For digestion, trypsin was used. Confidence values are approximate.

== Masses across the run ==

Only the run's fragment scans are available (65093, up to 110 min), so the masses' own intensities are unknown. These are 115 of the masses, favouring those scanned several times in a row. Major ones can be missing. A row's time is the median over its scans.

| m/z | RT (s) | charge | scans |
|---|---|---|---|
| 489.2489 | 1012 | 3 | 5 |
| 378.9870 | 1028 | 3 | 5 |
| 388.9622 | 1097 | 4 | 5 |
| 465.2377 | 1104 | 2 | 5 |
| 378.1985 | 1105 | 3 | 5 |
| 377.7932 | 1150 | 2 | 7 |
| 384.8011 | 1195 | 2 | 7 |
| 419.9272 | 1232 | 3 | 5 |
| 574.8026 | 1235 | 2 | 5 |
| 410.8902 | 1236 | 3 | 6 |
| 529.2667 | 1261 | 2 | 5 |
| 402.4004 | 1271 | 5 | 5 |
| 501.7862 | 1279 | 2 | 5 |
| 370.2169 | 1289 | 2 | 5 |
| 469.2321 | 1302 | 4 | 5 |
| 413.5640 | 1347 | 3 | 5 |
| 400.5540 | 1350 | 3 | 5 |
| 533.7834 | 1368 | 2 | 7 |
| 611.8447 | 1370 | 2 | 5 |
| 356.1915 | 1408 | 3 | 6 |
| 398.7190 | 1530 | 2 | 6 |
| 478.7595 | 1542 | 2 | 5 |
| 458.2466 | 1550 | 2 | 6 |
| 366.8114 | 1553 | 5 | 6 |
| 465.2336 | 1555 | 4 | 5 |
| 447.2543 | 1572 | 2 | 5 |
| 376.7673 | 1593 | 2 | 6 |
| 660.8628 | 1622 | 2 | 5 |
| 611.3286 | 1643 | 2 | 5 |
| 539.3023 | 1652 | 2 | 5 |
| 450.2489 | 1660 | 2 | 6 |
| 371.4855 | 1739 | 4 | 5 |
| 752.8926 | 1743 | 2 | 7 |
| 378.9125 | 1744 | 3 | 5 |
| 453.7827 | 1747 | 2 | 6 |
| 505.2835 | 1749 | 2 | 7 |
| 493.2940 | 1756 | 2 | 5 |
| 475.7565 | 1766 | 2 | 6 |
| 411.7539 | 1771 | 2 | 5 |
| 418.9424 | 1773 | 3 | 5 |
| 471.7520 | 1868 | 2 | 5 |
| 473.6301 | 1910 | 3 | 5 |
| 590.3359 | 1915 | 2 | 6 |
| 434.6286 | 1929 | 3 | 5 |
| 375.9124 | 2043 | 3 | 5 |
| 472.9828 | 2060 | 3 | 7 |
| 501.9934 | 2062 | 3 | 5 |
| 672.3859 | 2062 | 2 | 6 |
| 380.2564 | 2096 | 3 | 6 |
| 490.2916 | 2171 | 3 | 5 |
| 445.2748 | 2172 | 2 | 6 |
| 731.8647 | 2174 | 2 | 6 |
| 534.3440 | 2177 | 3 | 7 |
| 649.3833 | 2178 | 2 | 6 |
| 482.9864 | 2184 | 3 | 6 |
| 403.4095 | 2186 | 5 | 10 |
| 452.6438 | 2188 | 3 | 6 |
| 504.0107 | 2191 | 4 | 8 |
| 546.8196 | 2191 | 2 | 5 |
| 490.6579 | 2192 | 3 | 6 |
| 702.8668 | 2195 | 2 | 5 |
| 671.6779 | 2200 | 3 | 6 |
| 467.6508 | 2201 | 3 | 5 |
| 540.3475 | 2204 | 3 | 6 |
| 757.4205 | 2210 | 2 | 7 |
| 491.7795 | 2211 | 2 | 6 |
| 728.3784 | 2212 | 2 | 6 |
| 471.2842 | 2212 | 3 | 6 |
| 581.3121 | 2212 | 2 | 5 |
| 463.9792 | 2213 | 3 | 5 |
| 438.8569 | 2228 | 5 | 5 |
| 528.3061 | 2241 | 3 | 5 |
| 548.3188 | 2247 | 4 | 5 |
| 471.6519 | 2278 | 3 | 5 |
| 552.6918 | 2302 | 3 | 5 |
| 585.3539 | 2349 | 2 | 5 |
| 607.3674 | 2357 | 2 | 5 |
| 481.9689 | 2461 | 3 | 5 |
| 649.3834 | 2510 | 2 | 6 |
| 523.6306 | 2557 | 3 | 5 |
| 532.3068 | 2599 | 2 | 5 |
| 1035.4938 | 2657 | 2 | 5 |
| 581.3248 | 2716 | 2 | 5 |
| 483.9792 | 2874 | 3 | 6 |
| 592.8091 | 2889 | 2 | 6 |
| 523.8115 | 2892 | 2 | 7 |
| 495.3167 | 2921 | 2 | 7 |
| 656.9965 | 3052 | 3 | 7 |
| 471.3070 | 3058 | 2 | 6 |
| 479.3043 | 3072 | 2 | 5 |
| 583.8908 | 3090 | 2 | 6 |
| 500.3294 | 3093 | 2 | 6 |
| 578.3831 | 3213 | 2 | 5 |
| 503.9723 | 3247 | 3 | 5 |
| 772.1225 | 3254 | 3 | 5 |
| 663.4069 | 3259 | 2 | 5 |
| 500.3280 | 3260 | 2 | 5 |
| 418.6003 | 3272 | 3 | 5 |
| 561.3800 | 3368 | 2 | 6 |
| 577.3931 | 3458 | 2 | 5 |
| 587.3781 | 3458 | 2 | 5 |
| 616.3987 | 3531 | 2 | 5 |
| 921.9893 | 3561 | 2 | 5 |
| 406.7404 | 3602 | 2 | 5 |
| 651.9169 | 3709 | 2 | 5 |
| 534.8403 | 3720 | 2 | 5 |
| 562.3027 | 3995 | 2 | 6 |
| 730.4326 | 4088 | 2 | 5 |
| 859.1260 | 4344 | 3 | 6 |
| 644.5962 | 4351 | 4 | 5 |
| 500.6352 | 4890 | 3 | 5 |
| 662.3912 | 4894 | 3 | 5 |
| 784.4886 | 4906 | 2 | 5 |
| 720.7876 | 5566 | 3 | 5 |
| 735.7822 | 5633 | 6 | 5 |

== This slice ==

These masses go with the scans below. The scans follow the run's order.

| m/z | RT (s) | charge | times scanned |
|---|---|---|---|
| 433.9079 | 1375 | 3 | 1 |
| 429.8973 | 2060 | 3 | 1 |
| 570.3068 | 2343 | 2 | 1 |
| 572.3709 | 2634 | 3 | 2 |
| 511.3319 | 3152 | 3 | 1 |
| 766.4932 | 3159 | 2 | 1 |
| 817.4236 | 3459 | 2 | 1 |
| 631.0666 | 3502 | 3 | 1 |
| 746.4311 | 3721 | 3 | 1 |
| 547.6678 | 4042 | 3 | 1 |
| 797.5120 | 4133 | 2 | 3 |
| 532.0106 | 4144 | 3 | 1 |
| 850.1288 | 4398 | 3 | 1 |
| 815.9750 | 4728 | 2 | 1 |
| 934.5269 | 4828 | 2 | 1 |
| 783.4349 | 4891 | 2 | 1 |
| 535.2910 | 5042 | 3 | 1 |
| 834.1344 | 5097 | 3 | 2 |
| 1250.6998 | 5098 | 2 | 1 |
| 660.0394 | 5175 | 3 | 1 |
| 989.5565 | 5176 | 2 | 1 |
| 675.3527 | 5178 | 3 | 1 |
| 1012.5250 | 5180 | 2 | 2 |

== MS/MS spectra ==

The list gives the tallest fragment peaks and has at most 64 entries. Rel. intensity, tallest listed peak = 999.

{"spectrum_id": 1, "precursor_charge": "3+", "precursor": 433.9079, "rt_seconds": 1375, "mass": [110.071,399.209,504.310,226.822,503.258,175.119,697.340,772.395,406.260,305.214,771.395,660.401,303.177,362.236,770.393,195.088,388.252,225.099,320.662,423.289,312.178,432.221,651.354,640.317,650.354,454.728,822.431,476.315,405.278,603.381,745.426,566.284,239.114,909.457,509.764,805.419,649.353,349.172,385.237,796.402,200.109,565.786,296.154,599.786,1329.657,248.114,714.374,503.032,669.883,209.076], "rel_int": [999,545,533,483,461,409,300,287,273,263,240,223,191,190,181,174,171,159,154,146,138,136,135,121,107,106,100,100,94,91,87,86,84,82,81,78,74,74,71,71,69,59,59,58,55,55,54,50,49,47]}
Best candidate: [TMTpro]-GAAVGHAQ[Deamidated]QR
Estimated probability: 90%
Not ruled out: [TMTpro]-GAAVGHAQQ[Deamidated]R - 5%
Assigned peaks (first sequence): [(110.071, "immonium H"), (175.119, "y1"), (195.088, "internal GH"), (303.177, "y2"), (305.214, "whole tag"), (320.662, "y5^2+"), (349.172, "y6^2+"), (362.236, "b1"), (405.278, "a2"), (432.221, "y3"), (476.315, "a3"), (503.258, "y4"), (504.310, "b3"), (603.381, "b4"), (640.317, "y5"), (650.354, "prec^2+"), (660.401, "b5"), (697.340, "y6"), (796.402, "y7")]

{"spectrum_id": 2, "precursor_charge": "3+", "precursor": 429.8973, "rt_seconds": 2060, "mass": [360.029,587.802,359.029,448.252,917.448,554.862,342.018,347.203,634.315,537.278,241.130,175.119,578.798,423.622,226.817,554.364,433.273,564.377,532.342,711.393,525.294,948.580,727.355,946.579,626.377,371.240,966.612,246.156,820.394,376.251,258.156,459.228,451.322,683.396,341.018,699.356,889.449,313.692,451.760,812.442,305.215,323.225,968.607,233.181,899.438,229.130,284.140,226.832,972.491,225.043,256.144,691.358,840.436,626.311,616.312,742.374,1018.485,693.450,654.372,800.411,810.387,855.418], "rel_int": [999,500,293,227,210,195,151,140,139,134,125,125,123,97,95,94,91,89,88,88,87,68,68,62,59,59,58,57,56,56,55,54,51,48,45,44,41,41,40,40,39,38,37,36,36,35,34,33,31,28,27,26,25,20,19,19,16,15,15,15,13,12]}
Best candidate: LTRPWGETTAR
Estimated probability: 99%
Assigned peaks: [(175.119, "y1"), (229.130, "y2-NH3"), (246.156, "y2"), (347.203, "y3"), (371.240, "b3"), (448.252, "y4"), (459.228, "y8^2+"), (537.278, "y9^2+"), (578.798, "y10-H2O^2+"), (587.802, "y10^2+"), (626.377, "a5"), (634.315, "y6"), (654.372, "b5"), (683.396, "a6"), (711.393, "b6"), (812.442, "a7"), (820.394, "y7"), (840.436, "b7"), (899.438, "y8-H2O"), (917.448, "y8")]

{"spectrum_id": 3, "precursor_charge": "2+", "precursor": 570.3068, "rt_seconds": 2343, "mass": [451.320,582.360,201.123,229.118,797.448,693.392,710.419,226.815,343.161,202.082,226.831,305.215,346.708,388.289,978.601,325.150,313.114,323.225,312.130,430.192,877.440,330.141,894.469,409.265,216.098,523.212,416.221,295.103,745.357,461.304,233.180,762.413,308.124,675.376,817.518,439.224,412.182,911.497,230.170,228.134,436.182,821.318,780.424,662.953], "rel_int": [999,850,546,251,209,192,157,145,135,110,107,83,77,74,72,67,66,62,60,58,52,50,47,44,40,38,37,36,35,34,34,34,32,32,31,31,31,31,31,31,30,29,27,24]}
Best candidate: DLNSQMK[TMTpro]
Estimated probability: 99%
Assigned peaks: [(201.123, "a2"), (202.082, "internal NS"), (216.098, "internal SQ"), (228.134, "internal LN"), (229.118, "b2"), (305.215, "whole tag"), (312.130, "internal NSQ-H2O"), (325.150, "b3-H2O"), (330.141, "internal NSQ"), (343.161, "b3"), (412.182, "b4-H2O"), (430.192, "b4"), (451.320, "y1"), (582.360, "y2"), (693.392, "y3-NH3"), (710.419, "y3"), (780.424, "y4-NH3"), (797.448, "y4"), (894.469, "y5-NH3"), (911.497, "y5")]

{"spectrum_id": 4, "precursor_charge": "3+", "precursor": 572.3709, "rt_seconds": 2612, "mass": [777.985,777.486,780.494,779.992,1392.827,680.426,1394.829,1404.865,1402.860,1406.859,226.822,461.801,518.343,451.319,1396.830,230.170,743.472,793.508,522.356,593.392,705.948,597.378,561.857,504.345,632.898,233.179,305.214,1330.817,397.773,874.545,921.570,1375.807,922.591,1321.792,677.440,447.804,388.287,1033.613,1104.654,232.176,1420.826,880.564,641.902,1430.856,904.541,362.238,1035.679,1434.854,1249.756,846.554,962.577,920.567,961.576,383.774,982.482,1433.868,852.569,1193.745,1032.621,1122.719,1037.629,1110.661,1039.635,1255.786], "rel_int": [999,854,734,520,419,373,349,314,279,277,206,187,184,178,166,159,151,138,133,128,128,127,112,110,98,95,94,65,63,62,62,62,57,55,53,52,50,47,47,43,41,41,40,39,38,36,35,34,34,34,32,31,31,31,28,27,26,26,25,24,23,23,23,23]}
Best candidate: [TMTpro]-GK[TMTpro]QISAAK[TMTpro]
Estimated probability: 99%
Assigned peaks: [(305.214, "whole tag"), (362.238, "b1"), (397.773, "b2^2+"), (451.319, "y1"), (461.801, "b3^2+"), (504.345, "y2-H2O"), (518.343, "b4^2+"), (522.356, "y2"), (561.857, "b5^2+"), (593.392, "y3"), (597.378, "b6^2+"), (632.898, "b7^2+"), (677.440, "y7^2+"), (680.426, "y4"), (793.508, "y5"), (904.541, "y6-NH3"), (921.570, "y6"), (922.591, "b3"), (1035.679, "b4"), (1122.719, "b5"), (1193.745, "b6")]

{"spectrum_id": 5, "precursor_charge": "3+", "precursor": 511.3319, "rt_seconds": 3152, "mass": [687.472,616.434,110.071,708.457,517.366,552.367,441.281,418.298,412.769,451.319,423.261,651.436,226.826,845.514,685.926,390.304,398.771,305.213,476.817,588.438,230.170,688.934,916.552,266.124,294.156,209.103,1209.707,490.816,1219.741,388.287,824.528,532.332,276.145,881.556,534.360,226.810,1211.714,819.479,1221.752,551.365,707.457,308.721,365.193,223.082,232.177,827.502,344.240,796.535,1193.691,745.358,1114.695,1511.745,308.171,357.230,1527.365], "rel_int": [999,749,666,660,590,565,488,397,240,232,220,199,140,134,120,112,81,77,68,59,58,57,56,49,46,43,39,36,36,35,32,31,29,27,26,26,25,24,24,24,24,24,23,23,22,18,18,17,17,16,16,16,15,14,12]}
Best candidate: [TMTpro]-IVVAHGVTK[TMTpro]
Estimated probability: 99%
Assigned peaks: [(110.071, "immonium H"), (209.103, "internal AH"), (266.124, "internal AHG"), (294.156, "internal HGV"), (305.213, "whole tag"), (308.171, "internal VAH"), (365.193, "internal VAHG"), (390.304, "a1"), (412.769, "b5^2+"), (418.298, "b1"), (423.261, "y5^2+"), (441.281, "b6^2+"), (451.319, "y1"), (490.816, "b7^2+"), (517.366, "b2"), (532.332, "b8-H2O^2+"), (534.360, "y2-H2O"), (552.367, "y2"), (588.438, "a3"), (616.434, "b3"), (651.436, "y3"), (687.472, "b4"), (708.457, "y4"), (796.535, "a5"), (824.528, "b5"), (827.502, "y5-H2O"), (845.514, "y5"), (881.556, "b6"), (916.552, "y6"), (1114.695, "y8")]

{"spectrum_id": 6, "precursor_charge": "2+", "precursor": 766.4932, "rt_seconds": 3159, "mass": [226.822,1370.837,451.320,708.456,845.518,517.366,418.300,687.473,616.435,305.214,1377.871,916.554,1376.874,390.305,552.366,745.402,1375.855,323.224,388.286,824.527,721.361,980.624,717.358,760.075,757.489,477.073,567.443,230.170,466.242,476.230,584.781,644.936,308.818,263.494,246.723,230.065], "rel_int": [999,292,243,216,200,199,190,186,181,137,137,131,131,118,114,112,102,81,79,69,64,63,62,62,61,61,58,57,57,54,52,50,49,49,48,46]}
Same neutral mass as scan 5, in a different charge state and at about the same time. Shared peaks include that scan's b3, b4, b5, y1, y2, y4, y5 and y6.
Best candidate: [TMTpro]-IVVAHGVTK[TMTpro]
Estimated probability: 99%
Assigned peaks: [(305.214, "whole tag"), (390.305, "a1"), (418.300, "b1"), (451.320, "y1"), (517.366, "b2"), (552.366, "y2"), (616.435, "b3"), (687.473, "b4"), (708.456, "y4"), (757.489, "prec-H2O^2+"), (824.527, "b5"), (845.518, "y5"), (916.554, "y6"), (980.624, "b7")]

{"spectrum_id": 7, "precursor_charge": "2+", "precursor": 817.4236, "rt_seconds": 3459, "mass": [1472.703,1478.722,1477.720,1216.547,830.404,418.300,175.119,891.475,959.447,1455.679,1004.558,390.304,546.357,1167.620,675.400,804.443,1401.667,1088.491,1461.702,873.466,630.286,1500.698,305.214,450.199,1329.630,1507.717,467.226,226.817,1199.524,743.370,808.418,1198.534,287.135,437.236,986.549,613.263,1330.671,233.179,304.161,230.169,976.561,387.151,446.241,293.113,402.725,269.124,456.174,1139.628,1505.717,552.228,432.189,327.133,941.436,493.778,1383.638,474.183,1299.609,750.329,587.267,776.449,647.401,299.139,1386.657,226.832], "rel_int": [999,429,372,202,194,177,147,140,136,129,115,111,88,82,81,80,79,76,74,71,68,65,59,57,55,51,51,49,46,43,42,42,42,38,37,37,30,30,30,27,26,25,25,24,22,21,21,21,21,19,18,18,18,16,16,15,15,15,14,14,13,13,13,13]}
Best candidate: [TMTpro]-IQEESLYYER
Estimated probability: 99%
Assigned peaks: [(175.119, "y1"), (287.135, "y2-NH3"), (293.113, "internal YE"), (299.139, "internal YY-CO"), (304.161, "y2"), (305.214, "whole tag"), (327.133, "internal YY"), (387.151, "internal QEE"), (390.304, "a1"), (418.300, "b1"), (450.199, "y3-NH3"), (456.174, "internal YYE"), (467.226, "y3"), (474.183, "internal QEES"), (546.357, "b2"), (613.263, "y4-NH3"), (630.286, "y4"), (647.401, "a3"), (675.400, "b3"), (743.370, "y5"), (776.449, "a4"), (804.443, "b4"), (808.418, "prec-H2O^2+"), (830.404, "y6"), (873.466, "b5-H2O"), (891.475, "b5"), (941.436, "y7-H2O"), (959.447, "y7"), (976.561, "a6"), (986.549, "b6-H2O"), (1004.558, "b6"), (1088.491, "y8"), (1139.628, "a7"), (1167.620, "b7"), (1198.534, "y9-H2O"), (1199.524, "y9-NH3"), (1216.547, "y9")]

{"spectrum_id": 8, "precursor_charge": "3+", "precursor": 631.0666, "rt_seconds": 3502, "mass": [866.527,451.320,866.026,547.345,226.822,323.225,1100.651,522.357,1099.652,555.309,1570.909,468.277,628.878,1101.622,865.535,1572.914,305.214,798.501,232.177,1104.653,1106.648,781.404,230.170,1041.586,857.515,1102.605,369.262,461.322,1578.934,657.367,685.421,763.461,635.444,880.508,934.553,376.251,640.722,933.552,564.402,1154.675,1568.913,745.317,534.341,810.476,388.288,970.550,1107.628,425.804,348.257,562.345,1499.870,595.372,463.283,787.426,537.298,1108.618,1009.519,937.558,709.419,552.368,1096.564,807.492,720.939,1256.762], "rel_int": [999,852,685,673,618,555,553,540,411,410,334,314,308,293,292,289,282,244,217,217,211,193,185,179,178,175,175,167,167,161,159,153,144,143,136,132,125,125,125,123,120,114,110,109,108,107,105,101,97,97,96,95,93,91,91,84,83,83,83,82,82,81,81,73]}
Best candidate: [TMTpro]-K[TMTpro]IAGDYIAK[TMTpro]
Estimated probability: 99%
Assigned peaks: [(305.214, "whole tag"), (369.262, "b1^2+"), (425.804, "b2^2+"), (451.320, "y1"), (461.322, "b3^2+"), (522.357, "y2"), (547.345, "b5^2+"), (628.878, "b6^2+"), (635.444, "y3"), (685.421, "b7^2+"), (720.939, "b8^2+"), (798.501, "y4"), (970.550, "y6"), (1041.586, "y7"), (1154.675, "y8")]

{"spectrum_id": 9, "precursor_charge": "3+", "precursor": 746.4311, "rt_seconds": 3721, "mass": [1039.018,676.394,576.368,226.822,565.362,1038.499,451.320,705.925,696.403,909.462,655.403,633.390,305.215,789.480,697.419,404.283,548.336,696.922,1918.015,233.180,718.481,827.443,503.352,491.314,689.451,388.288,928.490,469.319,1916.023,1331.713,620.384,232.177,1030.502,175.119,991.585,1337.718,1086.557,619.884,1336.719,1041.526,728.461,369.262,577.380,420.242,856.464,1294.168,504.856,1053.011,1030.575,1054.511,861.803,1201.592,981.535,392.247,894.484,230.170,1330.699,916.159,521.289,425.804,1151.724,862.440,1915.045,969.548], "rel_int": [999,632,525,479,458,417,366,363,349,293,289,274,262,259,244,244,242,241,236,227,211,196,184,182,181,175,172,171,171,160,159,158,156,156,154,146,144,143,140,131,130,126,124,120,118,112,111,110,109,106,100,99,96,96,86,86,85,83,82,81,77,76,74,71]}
Best candidate: [TMTpro]-K[TMTpro]ISVDSATMMNK[TMTpro]
Estimated probability: 99%
Assigned peaks: [(305.215, "whole tag"), (369.262, "b1^2+"), (425.804, "b2^2+"), (451.320, "y1"), (469.319, "b3^2+"), (548.336, "y2-NH3"), (565.362, "y2"), (576.368, "b5^2+"), (619.884, "b6^2+"), (620.384, "b6^2+ isotope"), (655.403, "b7^2+"), (696.403, "y3"), (696.922, "b8-H2O^2+"), (697.419, "b8-NH3^2+"), (705.925, "b8^2+"), (827.443, "y4"), (928.490, "y5"), (1086.557, "y7"), (1151.724, "b5"), (1201.592, "y8")]

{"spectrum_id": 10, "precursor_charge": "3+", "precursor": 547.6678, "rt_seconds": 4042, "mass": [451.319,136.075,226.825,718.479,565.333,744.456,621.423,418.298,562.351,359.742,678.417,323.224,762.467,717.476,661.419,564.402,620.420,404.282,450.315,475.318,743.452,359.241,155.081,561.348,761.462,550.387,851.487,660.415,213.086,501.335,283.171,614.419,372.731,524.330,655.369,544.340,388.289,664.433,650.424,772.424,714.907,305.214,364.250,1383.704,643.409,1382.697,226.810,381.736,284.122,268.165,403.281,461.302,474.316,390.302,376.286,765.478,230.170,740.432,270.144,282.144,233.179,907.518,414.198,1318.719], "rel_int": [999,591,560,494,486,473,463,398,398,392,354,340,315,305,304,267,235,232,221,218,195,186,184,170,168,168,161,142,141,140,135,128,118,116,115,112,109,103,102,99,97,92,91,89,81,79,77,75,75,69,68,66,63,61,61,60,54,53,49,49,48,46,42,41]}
Best candidate: [TMTpro]-IM[Oxidation]IPTTNVK[TMTpro]
Estimated probability: 99%
Assigned peaks: [(305.214, "whole tag"), (390.302, "a1"), (414.198, "internal PTTN"), (418.298, "b1"), (451.319, "y1"), (501.335, "b2-CH4SO"), (550.387, "y2"), (565.333, "b2"), (614.419, "b3-CH4SO"), (650.424, "a3"), (664.433, "y3"), (678.417, "b3"), (765.478, "y4")]

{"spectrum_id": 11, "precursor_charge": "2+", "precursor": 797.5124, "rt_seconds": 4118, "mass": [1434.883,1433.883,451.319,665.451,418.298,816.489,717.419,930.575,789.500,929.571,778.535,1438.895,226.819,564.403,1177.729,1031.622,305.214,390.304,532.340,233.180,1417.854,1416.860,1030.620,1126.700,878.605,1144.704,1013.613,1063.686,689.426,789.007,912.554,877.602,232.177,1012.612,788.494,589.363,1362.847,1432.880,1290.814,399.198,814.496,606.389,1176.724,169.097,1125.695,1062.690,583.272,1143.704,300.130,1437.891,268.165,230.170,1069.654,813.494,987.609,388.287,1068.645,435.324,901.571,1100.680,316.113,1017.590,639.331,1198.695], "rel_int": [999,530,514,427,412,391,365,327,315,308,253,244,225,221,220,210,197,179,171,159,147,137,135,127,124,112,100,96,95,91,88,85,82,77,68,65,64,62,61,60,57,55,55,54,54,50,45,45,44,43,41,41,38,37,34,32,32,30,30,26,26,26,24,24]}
Best candidate: [TMTpro]-INGQVITIK[TMTpro]
Estimated probability: 99%
Assigned peaks: [(300.130, "internal NGQ"), (305.214, "whole tag"), (390.304, "a1"), (399.198, "internal NGQV"), (418.298, "b1"), (451.319, "y1"), (532.340, "b2"), (564.403, "y2"), (589.363, "b3"), (665.451, "y3"), (689.426, "a4"), (717.419, "b4"), (778.535, "y4"), (788.494, "a5"), (816.489, "b5"), (877.602, "y5"), (912.554, "b6-NH3"), (929.571, "b6"), (930.575, "b6 isotope"), (1012.612, "b7-H2O"), (1030.620, "b7"), (1062.690, "y7"), (1125.695, "b8-H2O"), (1143.704, "b8"), (1176.724, "y8")]

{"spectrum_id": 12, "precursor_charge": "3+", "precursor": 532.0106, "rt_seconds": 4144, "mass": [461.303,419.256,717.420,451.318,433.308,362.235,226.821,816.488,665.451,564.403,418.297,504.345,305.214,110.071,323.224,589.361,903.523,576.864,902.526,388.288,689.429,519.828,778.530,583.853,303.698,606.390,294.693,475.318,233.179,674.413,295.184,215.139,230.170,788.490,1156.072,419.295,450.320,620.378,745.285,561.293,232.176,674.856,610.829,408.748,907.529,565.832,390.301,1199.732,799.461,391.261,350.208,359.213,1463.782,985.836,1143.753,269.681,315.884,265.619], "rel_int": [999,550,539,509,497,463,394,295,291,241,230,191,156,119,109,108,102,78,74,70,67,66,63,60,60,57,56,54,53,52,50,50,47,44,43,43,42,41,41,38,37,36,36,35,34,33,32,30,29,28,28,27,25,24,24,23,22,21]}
Same neutral mass as scan 11, at another charge and at about the same time. The peaks in common include that scan's b1, b3, b4, b5, y1, y2, y3 and y4.
Best candidate: [TMTpro]-INGQVITIK[TMTpro]
Estimated probability: 98%
Assigned peaks: [(305.214, "whole tag"), (390.301, "a1"), (418.297, "b1"), (433.308, "y1-H2O"), (451.318, "y1"), (504.345, "a2"), (564.403, "y2"), (589.361, "b3"), (665.451, "y3"), (689.429, "a4"), (717.420, "b4"), (778.530, "y4"), (788.490, "a5"), (799.461, "b5-NH3"), (816.488, "b5")]

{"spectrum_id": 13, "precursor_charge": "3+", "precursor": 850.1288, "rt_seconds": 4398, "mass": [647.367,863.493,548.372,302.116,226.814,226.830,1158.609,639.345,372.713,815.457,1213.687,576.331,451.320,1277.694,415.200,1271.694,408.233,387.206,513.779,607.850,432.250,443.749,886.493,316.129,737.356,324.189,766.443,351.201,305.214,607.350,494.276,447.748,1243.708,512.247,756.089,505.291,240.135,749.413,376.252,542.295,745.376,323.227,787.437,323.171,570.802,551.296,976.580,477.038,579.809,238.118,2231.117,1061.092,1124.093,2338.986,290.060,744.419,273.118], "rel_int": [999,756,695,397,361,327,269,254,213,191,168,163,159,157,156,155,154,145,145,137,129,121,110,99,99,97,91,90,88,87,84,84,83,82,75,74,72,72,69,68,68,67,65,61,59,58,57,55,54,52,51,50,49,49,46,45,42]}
Best candidate: [TMTpro]-AEAAPAATGGGIP[Oxidation]GMLPW[Dioxidation]PK[TMTpro]
Estimated probability: 45%
Not ruled out: [TMTpro]-AEAAPAATGGGIPGM[Oxidation]LPW[Dioxidation]PK[TMTpro] - 40%
Assigned peaks (first sequence): [(240.135, "internal AAP"), (273.118, "internal TGGG"), (302.116, "internal P[Oxidation]GM"), (305.214, "whole tag"), (316.129, "internal PW[Dioxidation]"), (376.252, "b1"), (415.200, "internal IP[Oxidation]GM"), (432.250, "y4^2+"), (451.320, "y1"), (505.291, "b2"), (548.372, "y2"), (576.331, "b3"), (639.345, "y8^2+"), (647.367, "b4"), (744.419, "b5"), (749.413, "y3-NH3"), (766.443, "y3"), (815.457, "b6"), (863.493, "y4"), (886.493, "b7"), (976.580, "y5"), (1158.609, "b11"), (1271.694, "b12"), (1277.694, "y8")]

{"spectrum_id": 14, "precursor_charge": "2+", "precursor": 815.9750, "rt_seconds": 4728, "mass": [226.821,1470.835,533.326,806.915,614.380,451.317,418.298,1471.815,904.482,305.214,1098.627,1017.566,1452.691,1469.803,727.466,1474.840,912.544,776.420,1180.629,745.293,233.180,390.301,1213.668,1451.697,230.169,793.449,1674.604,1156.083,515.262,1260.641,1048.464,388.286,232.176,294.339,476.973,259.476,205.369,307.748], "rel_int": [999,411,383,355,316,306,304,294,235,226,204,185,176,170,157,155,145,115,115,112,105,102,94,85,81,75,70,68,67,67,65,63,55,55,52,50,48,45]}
Best candidate: [TMTpro]-LDWGQIYK[TMTpro]
Estimated probability: 99%
Assigned peaks: [(305.214, "whole tag"), (390.301, "a1"), (418.298, "b1"), (451.317, "y1"), (533.326, "b2"), (614.380, "y2"), (727.466, "y3"), (776.420, "b4"), (904.482, "b5"), (912.544, "y5"), (1017.566, "b6"), (1098.627, "y6"), (1180.629, "b7")]

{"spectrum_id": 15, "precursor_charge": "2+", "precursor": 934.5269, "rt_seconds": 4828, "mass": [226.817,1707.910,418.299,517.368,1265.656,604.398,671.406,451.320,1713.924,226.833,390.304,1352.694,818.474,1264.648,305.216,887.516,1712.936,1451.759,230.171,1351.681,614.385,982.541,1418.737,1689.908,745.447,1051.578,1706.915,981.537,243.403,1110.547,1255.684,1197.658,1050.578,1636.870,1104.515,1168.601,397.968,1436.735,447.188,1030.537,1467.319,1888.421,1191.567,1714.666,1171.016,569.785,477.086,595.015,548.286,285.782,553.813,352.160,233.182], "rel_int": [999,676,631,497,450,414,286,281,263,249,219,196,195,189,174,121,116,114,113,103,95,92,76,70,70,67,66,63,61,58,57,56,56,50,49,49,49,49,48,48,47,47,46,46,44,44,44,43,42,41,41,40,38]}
Best candidate: [TMTpro]-LVSPGEYFGYK[TMTpro]
Estimated probability: 99%
Assigned peaks: [(305.216, "whole tag"), (390.304, "a1"), (418.299, "b1"), (447.188, "internal PGEY"), (451.320, "y1"), (517.368, "b2"), (604.398, "b3"), (614.385, "y2"), (671.406, "y3"), (818.474, "y4"), (887.516, "b6"), (981.537, "y5"), (1050.578, "b7"), (1051.578, "b7 isotope"), (1197.658, "b8"), (1264.648, "y8"), (1351.681, "y9")]

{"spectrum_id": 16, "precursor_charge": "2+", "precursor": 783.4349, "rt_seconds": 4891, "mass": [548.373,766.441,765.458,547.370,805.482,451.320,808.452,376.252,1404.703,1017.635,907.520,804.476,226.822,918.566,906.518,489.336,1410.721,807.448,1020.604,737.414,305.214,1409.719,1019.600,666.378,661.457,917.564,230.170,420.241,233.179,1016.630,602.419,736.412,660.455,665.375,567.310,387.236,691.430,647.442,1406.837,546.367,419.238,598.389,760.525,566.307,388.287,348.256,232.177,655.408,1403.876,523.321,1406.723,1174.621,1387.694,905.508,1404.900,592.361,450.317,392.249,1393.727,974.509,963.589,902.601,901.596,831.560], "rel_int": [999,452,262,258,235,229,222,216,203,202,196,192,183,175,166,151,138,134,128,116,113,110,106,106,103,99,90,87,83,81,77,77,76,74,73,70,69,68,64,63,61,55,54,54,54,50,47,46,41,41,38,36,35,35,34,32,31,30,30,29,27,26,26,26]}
Best candidate: [TMTpro]-SSIVLYNYFR
Estimated probability: 90%
Assigned peaks: [(305.214, "whole tag"), (392.249, "b1"), (592.361, "b3"), (691.430, "b4"), (974.509, "y7"), (1174.621, "y9")]
Probably mixed in: [TMTpro]-AILSDIVPK[TMTpro] (2+, m/z 782.50): y1 451.320, b2 489.336, y2 548.373, b3 602.419, y3 647.442, y4 760.525, b5 804.476, b6 917.564, b7 1016.630

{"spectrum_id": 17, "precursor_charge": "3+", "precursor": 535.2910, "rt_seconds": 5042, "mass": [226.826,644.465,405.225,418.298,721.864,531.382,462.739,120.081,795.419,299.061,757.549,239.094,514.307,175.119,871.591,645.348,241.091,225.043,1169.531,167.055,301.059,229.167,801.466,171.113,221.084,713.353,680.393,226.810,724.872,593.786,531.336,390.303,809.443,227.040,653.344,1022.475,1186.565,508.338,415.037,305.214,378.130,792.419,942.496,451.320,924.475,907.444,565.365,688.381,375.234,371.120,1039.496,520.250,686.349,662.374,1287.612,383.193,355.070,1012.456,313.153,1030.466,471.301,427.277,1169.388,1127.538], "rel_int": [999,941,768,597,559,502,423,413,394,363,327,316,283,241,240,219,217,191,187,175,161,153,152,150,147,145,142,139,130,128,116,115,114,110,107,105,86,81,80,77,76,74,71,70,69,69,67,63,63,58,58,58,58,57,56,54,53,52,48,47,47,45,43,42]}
Best candidate: [TMTpro]-IFDDFMSLRR
Estimated probability: 99%
Assigned peaks: [(120.081, "immonium F"), (175.119, "y1"), (305.214, "whole tag"), (378.130, "internal FDD"), (390.303, "a1"), (405.225, "y6^2+"), (418.298, "b1"), (427.277, "y3-NH3"), (462.739, "y7^2+"), (514.307, "y4-NH3"), (520.250, "y8^2+"), (531.336, "y4"), (565.365, "b2"), (593.786, "y9^2+"), (645.348, "y5-NH3"), (662.374, "y5"), (680.393, "b3"), (792.419, "y6-NH3"), (795.419, "b4"), (809.443, "y6"), (907.444, "y7-NH3"), (924.475, "y7"), (942.496, "b5"), (1022.475, "y8-NH3"), (1039.496, "y8"), (1169.531, "y9-NH3"), (1186.565, "y9")]

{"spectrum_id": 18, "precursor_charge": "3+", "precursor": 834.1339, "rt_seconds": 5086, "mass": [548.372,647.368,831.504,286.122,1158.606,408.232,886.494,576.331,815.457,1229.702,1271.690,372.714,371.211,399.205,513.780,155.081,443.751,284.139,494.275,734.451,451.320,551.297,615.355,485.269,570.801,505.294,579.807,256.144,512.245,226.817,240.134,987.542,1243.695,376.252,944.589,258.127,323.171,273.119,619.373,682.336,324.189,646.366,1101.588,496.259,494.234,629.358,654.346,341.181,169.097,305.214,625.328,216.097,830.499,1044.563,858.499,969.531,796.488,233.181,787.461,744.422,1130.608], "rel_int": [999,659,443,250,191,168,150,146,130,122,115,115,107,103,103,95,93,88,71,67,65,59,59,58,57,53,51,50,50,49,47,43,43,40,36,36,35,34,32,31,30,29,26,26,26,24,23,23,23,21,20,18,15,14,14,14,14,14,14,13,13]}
Best candidate: [TMTpro]-AEAAPAATGGGIPGMLPWPK[TMTpro]
Estimated probability: 99%
Assigned peaks: [(155.081, "internal PG"), (169.097, "internal AP"), (216.097, "internal TGG"), (240.134, "internal AAP"), (256.144, "internal PW-CO"), (273.119, "internal TGGG"), (284.139, "internal PW"), (286.122, "internal PGM"), (305.214, "whole tag"), (341.181, "internal PAAT"), (376.252, "b1"), (399.205, "internal IPGM"), (451.320, "y1"), (494.275, "internal LPWP"), (496.259, "internal PGMLP"), (505.294, "b2"), (548.372, "y2"), (576.331, "b3"), (615.355, "y8^2+"), (619.373, "a4"), (629.358, "b4-H2O"), (647.368, "b4"), (682.336, "internal PGMLPW"), (734.451, "y3"), (744.422, "b5"), (787.461, "a6"), (815.457, "b6"), (831.504, "y4"), (858.499, "a7"), (886.494, "b7"), (944.589, "y5"), (969.531, "b8-H2O"), (987.542, "b8"), (1044.563, "b9"), (1101.588, "b10"), (1130.608, "a11"), (1158.606, "b11"), (1229.702, "y8"), (1243.695, "a12"), (1271.690, "b12")]

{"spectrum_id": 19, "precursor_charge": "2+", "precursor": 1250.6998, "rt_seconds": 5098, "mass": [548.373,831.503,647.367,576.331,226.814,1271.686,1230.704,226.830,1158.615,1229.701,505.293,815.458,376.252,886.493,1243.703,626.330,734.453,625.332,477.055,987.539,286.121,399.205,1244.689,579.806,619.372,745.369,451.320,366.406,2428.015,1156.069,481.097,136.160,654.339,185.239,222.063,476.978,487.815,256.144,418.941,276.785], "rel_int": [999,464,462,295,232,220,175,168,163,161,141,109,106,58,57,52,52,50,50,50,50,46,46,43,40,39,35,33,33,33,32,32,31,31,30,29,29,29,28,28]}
The same neutral mass as scan 18, at another charge and at about the same time. Recurring here: that scan's b8, b11, b12, y1, y2, y3, y4 and y8.
Best candidate: [TMTpro]-AEAAPAATGGGIPGMLPWPK[TMTpro]
Estimated probability: 99%
Assigned peaks: [(286.121, "internal PGM"), (376.252, "b1"), (399.205, "internal IPGM"), (451.320, "y1"), (505.293, "b2"), (548.373, "y2"), (576.331, "b3"), (619.372, "a4"), (647.367, "b4"), (734.453, "y3"), (815.458, "b6"), (831.503, "y4"), (886.493, "b7"), (987.539, "b8"), (1158.615, "b11"), (1229.701, "y8"), (1230.704, "y8 isotope"), (1243.703, "a12"), (1271.686, "b12")]

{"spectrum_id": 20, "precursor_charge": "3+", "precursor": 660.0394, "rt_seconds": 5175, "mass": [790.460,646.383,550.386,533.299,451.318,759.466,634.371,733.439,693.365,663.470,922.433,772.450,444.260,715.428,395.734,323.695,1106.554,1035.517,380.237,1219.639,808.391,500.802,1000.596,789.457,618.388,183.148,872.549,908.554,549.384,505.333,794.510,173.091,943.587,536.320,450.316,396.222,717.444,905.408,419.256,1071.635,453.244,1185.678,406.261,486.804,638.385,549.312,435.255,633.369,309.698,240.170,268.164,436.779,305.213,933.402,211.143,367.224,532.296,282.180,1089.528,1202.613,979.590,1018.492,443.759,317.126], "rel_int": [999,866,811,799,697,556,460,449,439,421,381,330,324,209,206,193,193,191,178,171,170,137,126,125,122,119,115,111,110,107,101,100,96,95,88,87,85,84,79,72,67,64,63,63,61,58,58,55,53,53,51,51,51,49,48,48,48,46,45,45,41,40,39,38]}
Best candidate: [TMTpro]-NNLILALNDGSFNLR
Estimated probability: 99%
Assigned peaks: [(305.213, "whole tag"), (419.256, "b1"), (533.299, "b2"), (549.312, "y4"), (618.388, "a3"), (646.383, "b3"), (693.365, "y6"), (759.466, "b4"), (808.391, "y7"), (872.549, "b5"), (905.408, "y8-NH3"), (922.433, "y8"), (943.587, "b6"), (1018.492, "y9-NH3"), (1035.517, "y9"), (1089.528, "y10-NH3"), (1106.554, "y10"), (1202.613, "y11-NH3"), (1219.639, "y11")]
Probably mixed in: [TMTpro]-TVEVGPLANMLVK[TMTpro] (3+, m/z 660.40): y1 451.318, y2 550.386, b3 634.371, y3 663.470, b4 733.439, b5 790.460, y4 794.510, y5 908.554, y6 979.590, b7 1000.596, b8 1071.635, b9 1185.678

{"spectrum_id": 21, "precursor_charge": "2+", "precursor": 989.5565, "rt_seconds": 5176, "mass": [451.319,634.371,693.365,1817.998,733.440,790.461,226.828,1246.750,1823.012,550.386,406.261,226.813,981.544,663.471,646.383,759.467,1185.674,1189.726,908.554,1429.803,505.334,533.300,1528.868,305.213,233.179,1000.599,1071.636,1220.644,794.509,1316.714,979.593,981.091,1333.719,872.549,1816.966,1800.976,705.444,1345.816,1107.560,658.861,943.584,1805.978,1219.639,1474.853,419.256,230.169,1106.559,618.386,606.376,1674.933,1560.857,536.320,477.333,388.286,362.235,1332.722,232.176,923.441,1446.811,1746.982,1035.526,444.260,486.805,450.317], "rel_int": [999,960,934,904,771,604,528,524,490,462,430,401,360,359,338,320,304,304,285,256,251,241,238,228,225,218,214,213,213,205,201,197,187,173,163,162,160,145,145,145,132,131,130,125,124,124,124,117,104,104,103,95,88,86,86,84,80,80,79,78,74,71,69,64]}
The same neutral mass as scan 20, at another charge and at about the same time. Recurring here: that scan's b3, b4, b5, b6, y6, y9, y10 and y11.
Best candidate: [TMTpro]-NNLILALNDGSFNLR
Estimated probability: 99%
Assigned peaks: [(305.213, "whole tag"), (419.256, "b1"), (533.300, "b2"), (618.386, "a3"), (646.383, "b3"), (693.365, "y6"), (759.467, "b4"), (872.549, "b5"), (943.584, "b6"), (1035.526, "y9"), (1106.559, "y10"), (1107.560, "y10 isotope"), (1219.639, "y11"), (1332.722, "y12"), (1429.803, "b11")]
Probably mixed in: [TMTpro]-TVEVGPLANMLVK[TMTpro] (2+, m/z 990.10): y1 451.319, y2 550.386, b3 634.371, y3 663.471, b4 733.440, b5 790.461, y4 794.509, y5 908.554, y6 979.593, b7 1000.599, b8 1071.636, b9 1185.674, y8 1189.726, y9 1246.750, b10 1316.714, y10 1345.816, y11 1474.853, b12 1528.868

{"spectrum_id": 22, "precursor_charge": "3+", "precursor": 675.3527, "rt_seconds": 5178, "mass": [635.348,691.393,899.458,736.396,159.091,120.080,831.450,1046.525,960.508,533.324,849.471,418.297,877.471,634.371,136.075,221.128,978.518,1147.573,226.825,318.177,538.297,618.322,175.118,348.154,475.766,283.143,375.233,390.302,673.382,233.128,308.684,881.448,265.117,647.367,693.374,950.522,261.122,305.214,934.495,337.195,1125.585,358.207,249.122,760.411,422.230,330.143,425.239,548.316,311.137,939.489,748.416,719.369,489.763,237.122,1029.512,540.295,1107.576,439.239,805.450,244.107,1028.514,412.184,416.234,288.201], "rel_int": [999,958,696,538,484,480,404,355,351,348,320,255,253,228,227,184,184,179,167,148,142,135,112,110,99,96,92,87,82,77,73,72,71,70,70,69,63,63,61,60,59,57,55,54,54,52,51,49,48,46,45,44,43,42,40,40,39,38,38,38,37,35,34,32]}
Best candidate: [TMTpro]-IDTGWTFYTPYSIR
Estimated probability: 99%
Assigned peaks: [(120.080, "immonium F"), (136.075, "immonium Y"), (159.091, "immonium W"), (175.118, "y1"), (221.128, "internal TF-CO"), (233.128, "internal PY-CO"), (237.122, "internal YT-CO"), (244.107, "internal GW"), (249.122, "internal TF"), (261.122, "internal PY"), (265.117, "internal YT"), (283.143, "internal FY-CO"), (288.201, "y2"), (305.214, "whole tag"), (311.137, "internal FY"), (318.177, "y5^2+"), (330.143, "internal PYS-H2O"), (348.154, "internal PYS"), (358.207, "y3-NH3"), (375.233, "y3"), (390.302, "a1"), (412.184, "internal TFY"), (418.297, "b1"), (533.324, "b2"), (538.297, "y4"), (618.322, "y5-NH3"), (634.371, "b3"), (635.348, "y5"), (673.382, "b4-H2O"), (691.393, "b4"), (719.369, "y6-NH3"), (736.396, "y6"), (849.471, "a5"), (877.471, "b5"), (881.448, "y7-H2O"), (899.458, "y7"), (950.522, "a6"), (960.508, "b6-H2O"), (978.518, "b6"), (1028.514, "y8-H2O"), (1029.512, "y8-H2O isotope"), (1046.525, "y8"), (1107.576, "b7-H2O"), (1125.585, "b7"), (1147.573, "y9")]

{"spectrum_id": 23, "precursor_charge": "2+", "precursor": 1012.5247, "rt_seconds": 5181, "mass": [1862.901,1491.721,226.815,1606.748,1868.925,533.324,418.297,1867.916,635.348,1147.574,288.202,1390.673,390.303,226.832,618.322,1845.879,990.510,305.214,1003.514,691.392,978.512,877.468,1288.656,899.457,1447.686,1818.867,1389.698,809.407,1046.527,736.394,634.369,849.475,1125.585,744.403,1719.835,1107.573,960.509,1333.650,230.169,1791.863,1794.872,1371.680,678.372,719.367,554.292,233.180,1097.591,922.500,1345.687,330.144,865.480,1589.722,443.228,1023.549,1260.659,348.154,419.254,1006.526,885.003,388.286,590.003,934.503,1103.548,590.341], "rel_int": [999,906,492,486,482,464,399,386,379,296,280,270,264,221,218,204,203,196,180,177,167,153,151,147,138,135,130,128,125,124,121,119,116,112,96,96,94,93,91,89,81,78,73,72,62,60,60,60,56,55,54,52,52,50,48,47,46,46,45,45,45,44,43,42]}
Same neutral mass as scan 22, at another charge and at about the same time. Recurring here: scan 22's b6, b7, y2, y5, y6, y7, y8 and y9.
Best candidate: [TMTpro]-IDTGWTFYTPYSIR
Estimated probability: 99%
Assigned peaks: [(288.202, "y2"), (305.214, "whole tag"), (330.144, "internal PYS-H2O"), (348.154, "internal PYS"), (390.303, "a1"), (418.297, "b1"), (533.324, "b2"), (618.322, "y5-NH3"), (634.369, "b3"), (635.348, "y5"), (691.392, "b4"), (719.367, "y6-NH3"), (736.394, "y6"), (849.475, "a5"), (877.468, "b5"), (899.457, "y7"), (960.509, "b6-H2O"), (978.512, "b6"), (1003.514, "prec-H2O^2+"), (1046.527, "y8"), (1097.591, "a7"), (1107.573, "b7-H2O"), (1125.585, "b7"), (1147.574, "y9"), (1260.659, "a8"), (1288.656, "b8"), (1333.650, "y10"), (1371.680, "b9-H2O"), (1389.698, "b9"), (1390.673, "y11"), (1491.721, "y12"), (1589.722, "y13-NH3"), (1606.748, "y13")]
Probably mixed in: [TMTpro]-NSTAMLTTFNEVNMK[TMTpro]PIMDLR (3+, m/z 1012.21): b4 678.372, y6 744.403, b5 809.407, b6 922.500, b7 1023.549

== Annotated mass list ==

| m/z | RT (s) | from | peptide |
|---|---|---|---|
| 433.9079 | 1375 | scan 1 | [TMTpro]-GAAVGHAQ[Deamidated]QR (site uncertain) |
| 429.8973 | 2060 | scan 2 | LTRPWGETTAR |
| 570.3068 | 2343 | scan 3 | DLNSQMK[TMTpro] |
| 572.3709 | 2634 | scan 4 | [TMTpro]-GK[TMTpro]QISAAK[TMTpro] |
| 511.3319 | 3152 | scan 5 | [TMTpro]-IVVAHGVTK[TMTpro] |
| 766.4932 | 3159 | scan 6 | [TMTpro]-IVVAHGVTK[TMTpro] |
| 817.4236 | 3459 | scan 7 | [TMTpro]-IQEESLYYER |
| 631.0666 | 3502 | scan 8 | [TMTpro]-K[TMTpro]IAGDYIAK[TMTpro] |
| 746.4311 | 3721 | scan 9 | [TMTpro]-K[TMTpro]ISVDSATMMNK[TMTpro] |
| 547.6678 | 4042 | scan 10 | [TMTpro]-IM[Oxidation]IPTTNVK[TMTpro] |
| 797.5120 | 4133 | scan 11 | [TMTpro]-INGQVITIK[TMTpro] |
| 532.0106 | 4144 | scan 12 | [TMTpro]-INGQVITIK[TMTpro] |
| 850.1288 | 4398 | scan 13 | [TMTpro]-AEAAPAATGGGIP[Oxidation]GMLPW[Dioxidation]PK[TMTpro] (site uncertain) |
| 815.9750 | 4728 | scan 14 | [TMTpro]-LDWGQIYK[TMTpro] |
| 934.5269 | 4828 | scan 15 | [TMTpro]-LVSPGEYFGYK[TMTpro] |
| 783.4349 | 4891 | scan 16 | [TMTpro]-SSIVLYNYFR |
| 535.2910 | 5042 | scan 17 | [TMTpro]-IFDDFMSLRR |
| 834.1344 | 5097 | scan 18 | [TMTpro]-AEAAPAATGGGIPGMLPWPK[TMTpro] |
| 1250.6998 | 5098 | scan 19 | [TMTpro]-AEAAPAATGGGIPGMLPWPK[TMTpro] |
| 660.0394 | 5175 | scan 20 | [TMTpro]-NNLILALNDGSFNLR |
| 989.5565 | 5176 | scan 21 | [TMTpro]-NNLILALNDGSFNLR |
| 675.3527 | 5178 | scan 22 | [TMTpro]-IDTGWTFYTPYSIR |
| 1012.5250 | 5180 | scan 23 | [TMTpro]-IDTGWTFYTPYSIR |